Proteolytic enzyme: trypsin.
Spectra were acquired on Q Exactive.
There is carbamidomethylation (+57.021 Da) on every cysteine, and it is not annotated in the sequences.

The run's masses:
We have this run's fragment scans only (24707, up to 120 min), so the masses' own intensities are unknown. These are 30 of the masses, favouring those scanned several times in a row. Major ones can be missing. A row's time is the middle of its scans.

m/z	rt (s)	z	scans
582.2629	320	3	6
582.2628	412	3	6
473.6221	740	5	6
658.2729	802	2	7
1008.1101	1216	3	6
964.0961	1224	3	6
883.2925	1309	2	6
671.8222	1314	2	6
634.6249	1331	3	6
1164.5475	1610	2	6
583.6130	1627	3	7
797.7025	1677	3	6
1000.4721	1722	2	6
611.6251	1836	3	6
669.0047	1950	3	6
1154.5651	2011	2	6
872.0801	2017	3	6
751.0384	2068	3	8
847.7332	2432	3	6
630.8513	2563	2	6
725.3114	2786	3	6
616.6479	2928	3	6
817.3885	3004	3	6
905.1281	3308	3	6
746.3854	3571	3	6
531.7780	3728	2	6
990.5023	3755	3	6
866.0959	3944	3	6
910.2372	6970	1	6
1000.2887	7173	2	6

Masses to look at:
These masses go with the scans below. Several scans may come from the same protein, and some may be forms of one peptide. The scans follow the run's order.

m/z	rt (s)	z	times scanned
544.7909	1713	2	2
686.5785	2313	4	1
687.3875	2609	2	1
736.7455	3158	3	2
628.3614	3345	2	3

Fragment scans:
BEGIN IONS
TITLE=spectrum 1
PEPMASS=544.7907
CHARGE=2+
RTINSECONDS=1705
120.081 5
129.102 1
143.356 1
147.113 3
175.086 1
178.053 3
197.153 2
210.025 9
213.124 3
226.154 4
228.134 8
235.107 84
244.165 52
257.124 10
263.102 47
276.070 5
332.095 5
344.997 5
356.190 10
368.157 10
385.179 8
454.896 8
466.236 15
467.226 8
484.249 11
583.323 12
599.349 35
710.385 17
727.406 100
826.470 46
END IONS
Sequence: DFVQQQVPK (very high)
Matched peaks:
- F immonium, 120.081
- y1-H2O, 129.102
- y1, 147.113
- y2-H2O, 226.154
- int(VQ), 228.134
- a2, 235.107
- y2, 244.165
- int(QQ), 257.124
- b2, 263.102
- int(VQQ), 356.190
- int(QQQ), 385.179
- int(VQQQ), 484.249
- y5, 599.349
- y6-NH3, 710.385
- y6, 727.406
- y7, 826.470

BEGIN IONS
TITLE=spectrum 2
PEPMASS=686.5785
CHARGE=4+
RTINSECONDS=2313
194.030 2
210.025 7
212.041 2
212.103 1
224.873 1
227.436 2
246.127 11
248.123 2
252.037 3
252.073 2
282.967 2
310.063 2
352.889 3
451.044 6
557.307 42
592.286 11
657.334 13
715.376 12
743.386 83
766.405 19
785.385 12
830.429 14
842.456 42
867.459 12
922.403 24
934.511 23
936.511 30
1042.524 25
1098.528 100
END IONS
Sequence: RASELWVAEKPNYNYGTNQCASGK (low)
Matched peaks:
- int(PN), 212.103
- b5, 557.307
- b6, 743.386
- b7, 842.456
- y9, 922.403
- b9, 1042.524

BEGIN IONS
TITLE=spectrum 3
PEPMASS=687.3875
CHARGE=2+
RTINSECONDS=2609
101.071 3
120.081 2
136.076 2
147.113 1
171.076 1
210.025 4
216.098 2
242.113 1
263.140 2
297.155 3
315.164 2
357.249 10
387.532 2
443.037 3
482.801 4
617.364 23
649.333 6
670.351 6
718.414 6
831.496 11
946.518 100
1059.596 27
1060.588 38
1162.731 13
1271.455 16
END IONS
Sequence: VSQIDITPYPIK (very high)
Matched peaks:
- Q immonium, 101.071
- Y immonium, 136.076
- y1, 147.113
- int(SQ), 216.098
- b3-H2O, 297.155
- b3, 315.164
- y3, 357.249
- y5, 617.364
- y6, 718.414
- y7, 831.496
- y8, 946.518
- y9, 1059.596

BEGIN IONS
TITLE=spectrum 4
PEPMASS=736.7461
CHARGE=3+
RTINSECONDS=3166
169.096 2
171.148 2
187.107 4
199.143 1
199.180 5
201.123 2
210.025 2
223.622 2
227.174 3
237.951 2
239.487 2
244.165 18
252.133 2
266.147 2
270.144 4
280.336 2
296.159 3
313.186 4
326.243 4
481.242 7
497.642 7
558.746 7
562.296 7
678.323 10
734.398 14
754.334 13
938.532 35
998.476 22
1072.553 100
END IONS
Sequence: IIVVNVGNEVVTSGDQNLIPK (high)
Matched peaks:
- int(VV-CO), 171.148
- int(VV), 199.143
- a2, 199.180
- int(VT), 201.123
- b2, 227.174
- y2, 244.165
- int(VVN), 313.186
- b3, 326.243
- b9, 938.532
- y10, 1072.553

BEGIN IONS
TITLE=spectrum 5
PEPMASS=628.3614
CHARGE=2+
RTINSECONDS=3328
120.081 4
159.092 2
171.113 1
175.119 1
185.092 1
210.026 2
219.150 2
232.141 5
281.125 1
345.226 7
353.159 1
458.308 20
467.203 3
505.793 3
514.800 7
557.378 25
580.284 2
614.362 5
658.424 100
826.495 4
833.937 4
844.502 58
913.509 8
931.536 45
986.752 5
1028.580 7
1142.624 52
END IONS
Sequence: LGGPSWTVLLGR (very high)
Matched peaks:
- W immonium, 159.092
- b2, 171.113
- y1, 175.119
- int(PS), 185.092
- y2, 232.141
- y3, 345.226
- y4, 458.308
- y9-H2O++, 505.793
- y9++, 514.800
- y5, 557.378
- b6-H2O, 580.284
- y6, 658.424
- y7-H2O, 826.495
- y7, 844.502
- y8, 931.536
- y9, 1028.580
- y11, 1142.624

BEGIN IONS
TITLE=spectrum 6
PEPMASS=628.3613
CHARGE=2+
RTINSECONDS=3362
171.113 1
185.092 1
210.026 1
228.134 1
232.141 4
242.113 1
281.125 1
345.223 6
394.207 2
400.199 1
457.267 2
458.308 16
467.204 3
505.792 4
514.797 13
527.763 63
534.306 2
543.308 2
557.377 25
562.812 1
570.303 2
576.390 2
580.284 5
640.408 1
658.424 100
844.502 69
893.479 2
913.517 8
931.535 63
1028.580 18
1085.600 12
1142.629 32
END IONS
The same precursor as scan 5. The peaks in common include scan 5's y4, y5, y6, y7, y8, y9, y9++ and y11.
Sequence: LGGPSWTVLLGR (very high)
Matched peaks:
- b2, 171.113
- int(PS), 185.092
- b3, 228.134
- y2, 232.141
- int(GPS), 242.113
- y3, 345.223
- b5-H2O, 394.207
- y8-H2O++, 457.267
- y4, 458.308
- y9-H2O++, 505.792
- y9++, 514.797
- y10-H2O++, 534.306
- y10++, 543.308
- y5, 557.377
- y11-H2O++, 562.812
- b6-H2O, 580.284
- y6-H2O, 640.408
- y6, 658.424
- y7, 844.502
- b9-H2O, 893.479
- y8-H2O, 913.517
- y8, 931.535
- y9, 1028.580
- y10, 1085.600
- y11, 1142.629

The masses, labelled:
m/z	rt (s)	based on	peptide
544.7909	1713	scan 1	DFVQQQVPK
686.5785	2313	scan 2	RASELWVAEKPNYNYGTNQCASGK (uncertain)
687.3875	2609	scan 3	VSQIDITPYPIK
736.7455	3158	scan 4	IIVVNVGNEVVTSGDQNLIPK
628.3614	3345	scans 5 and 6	LGGPSWTVLLGR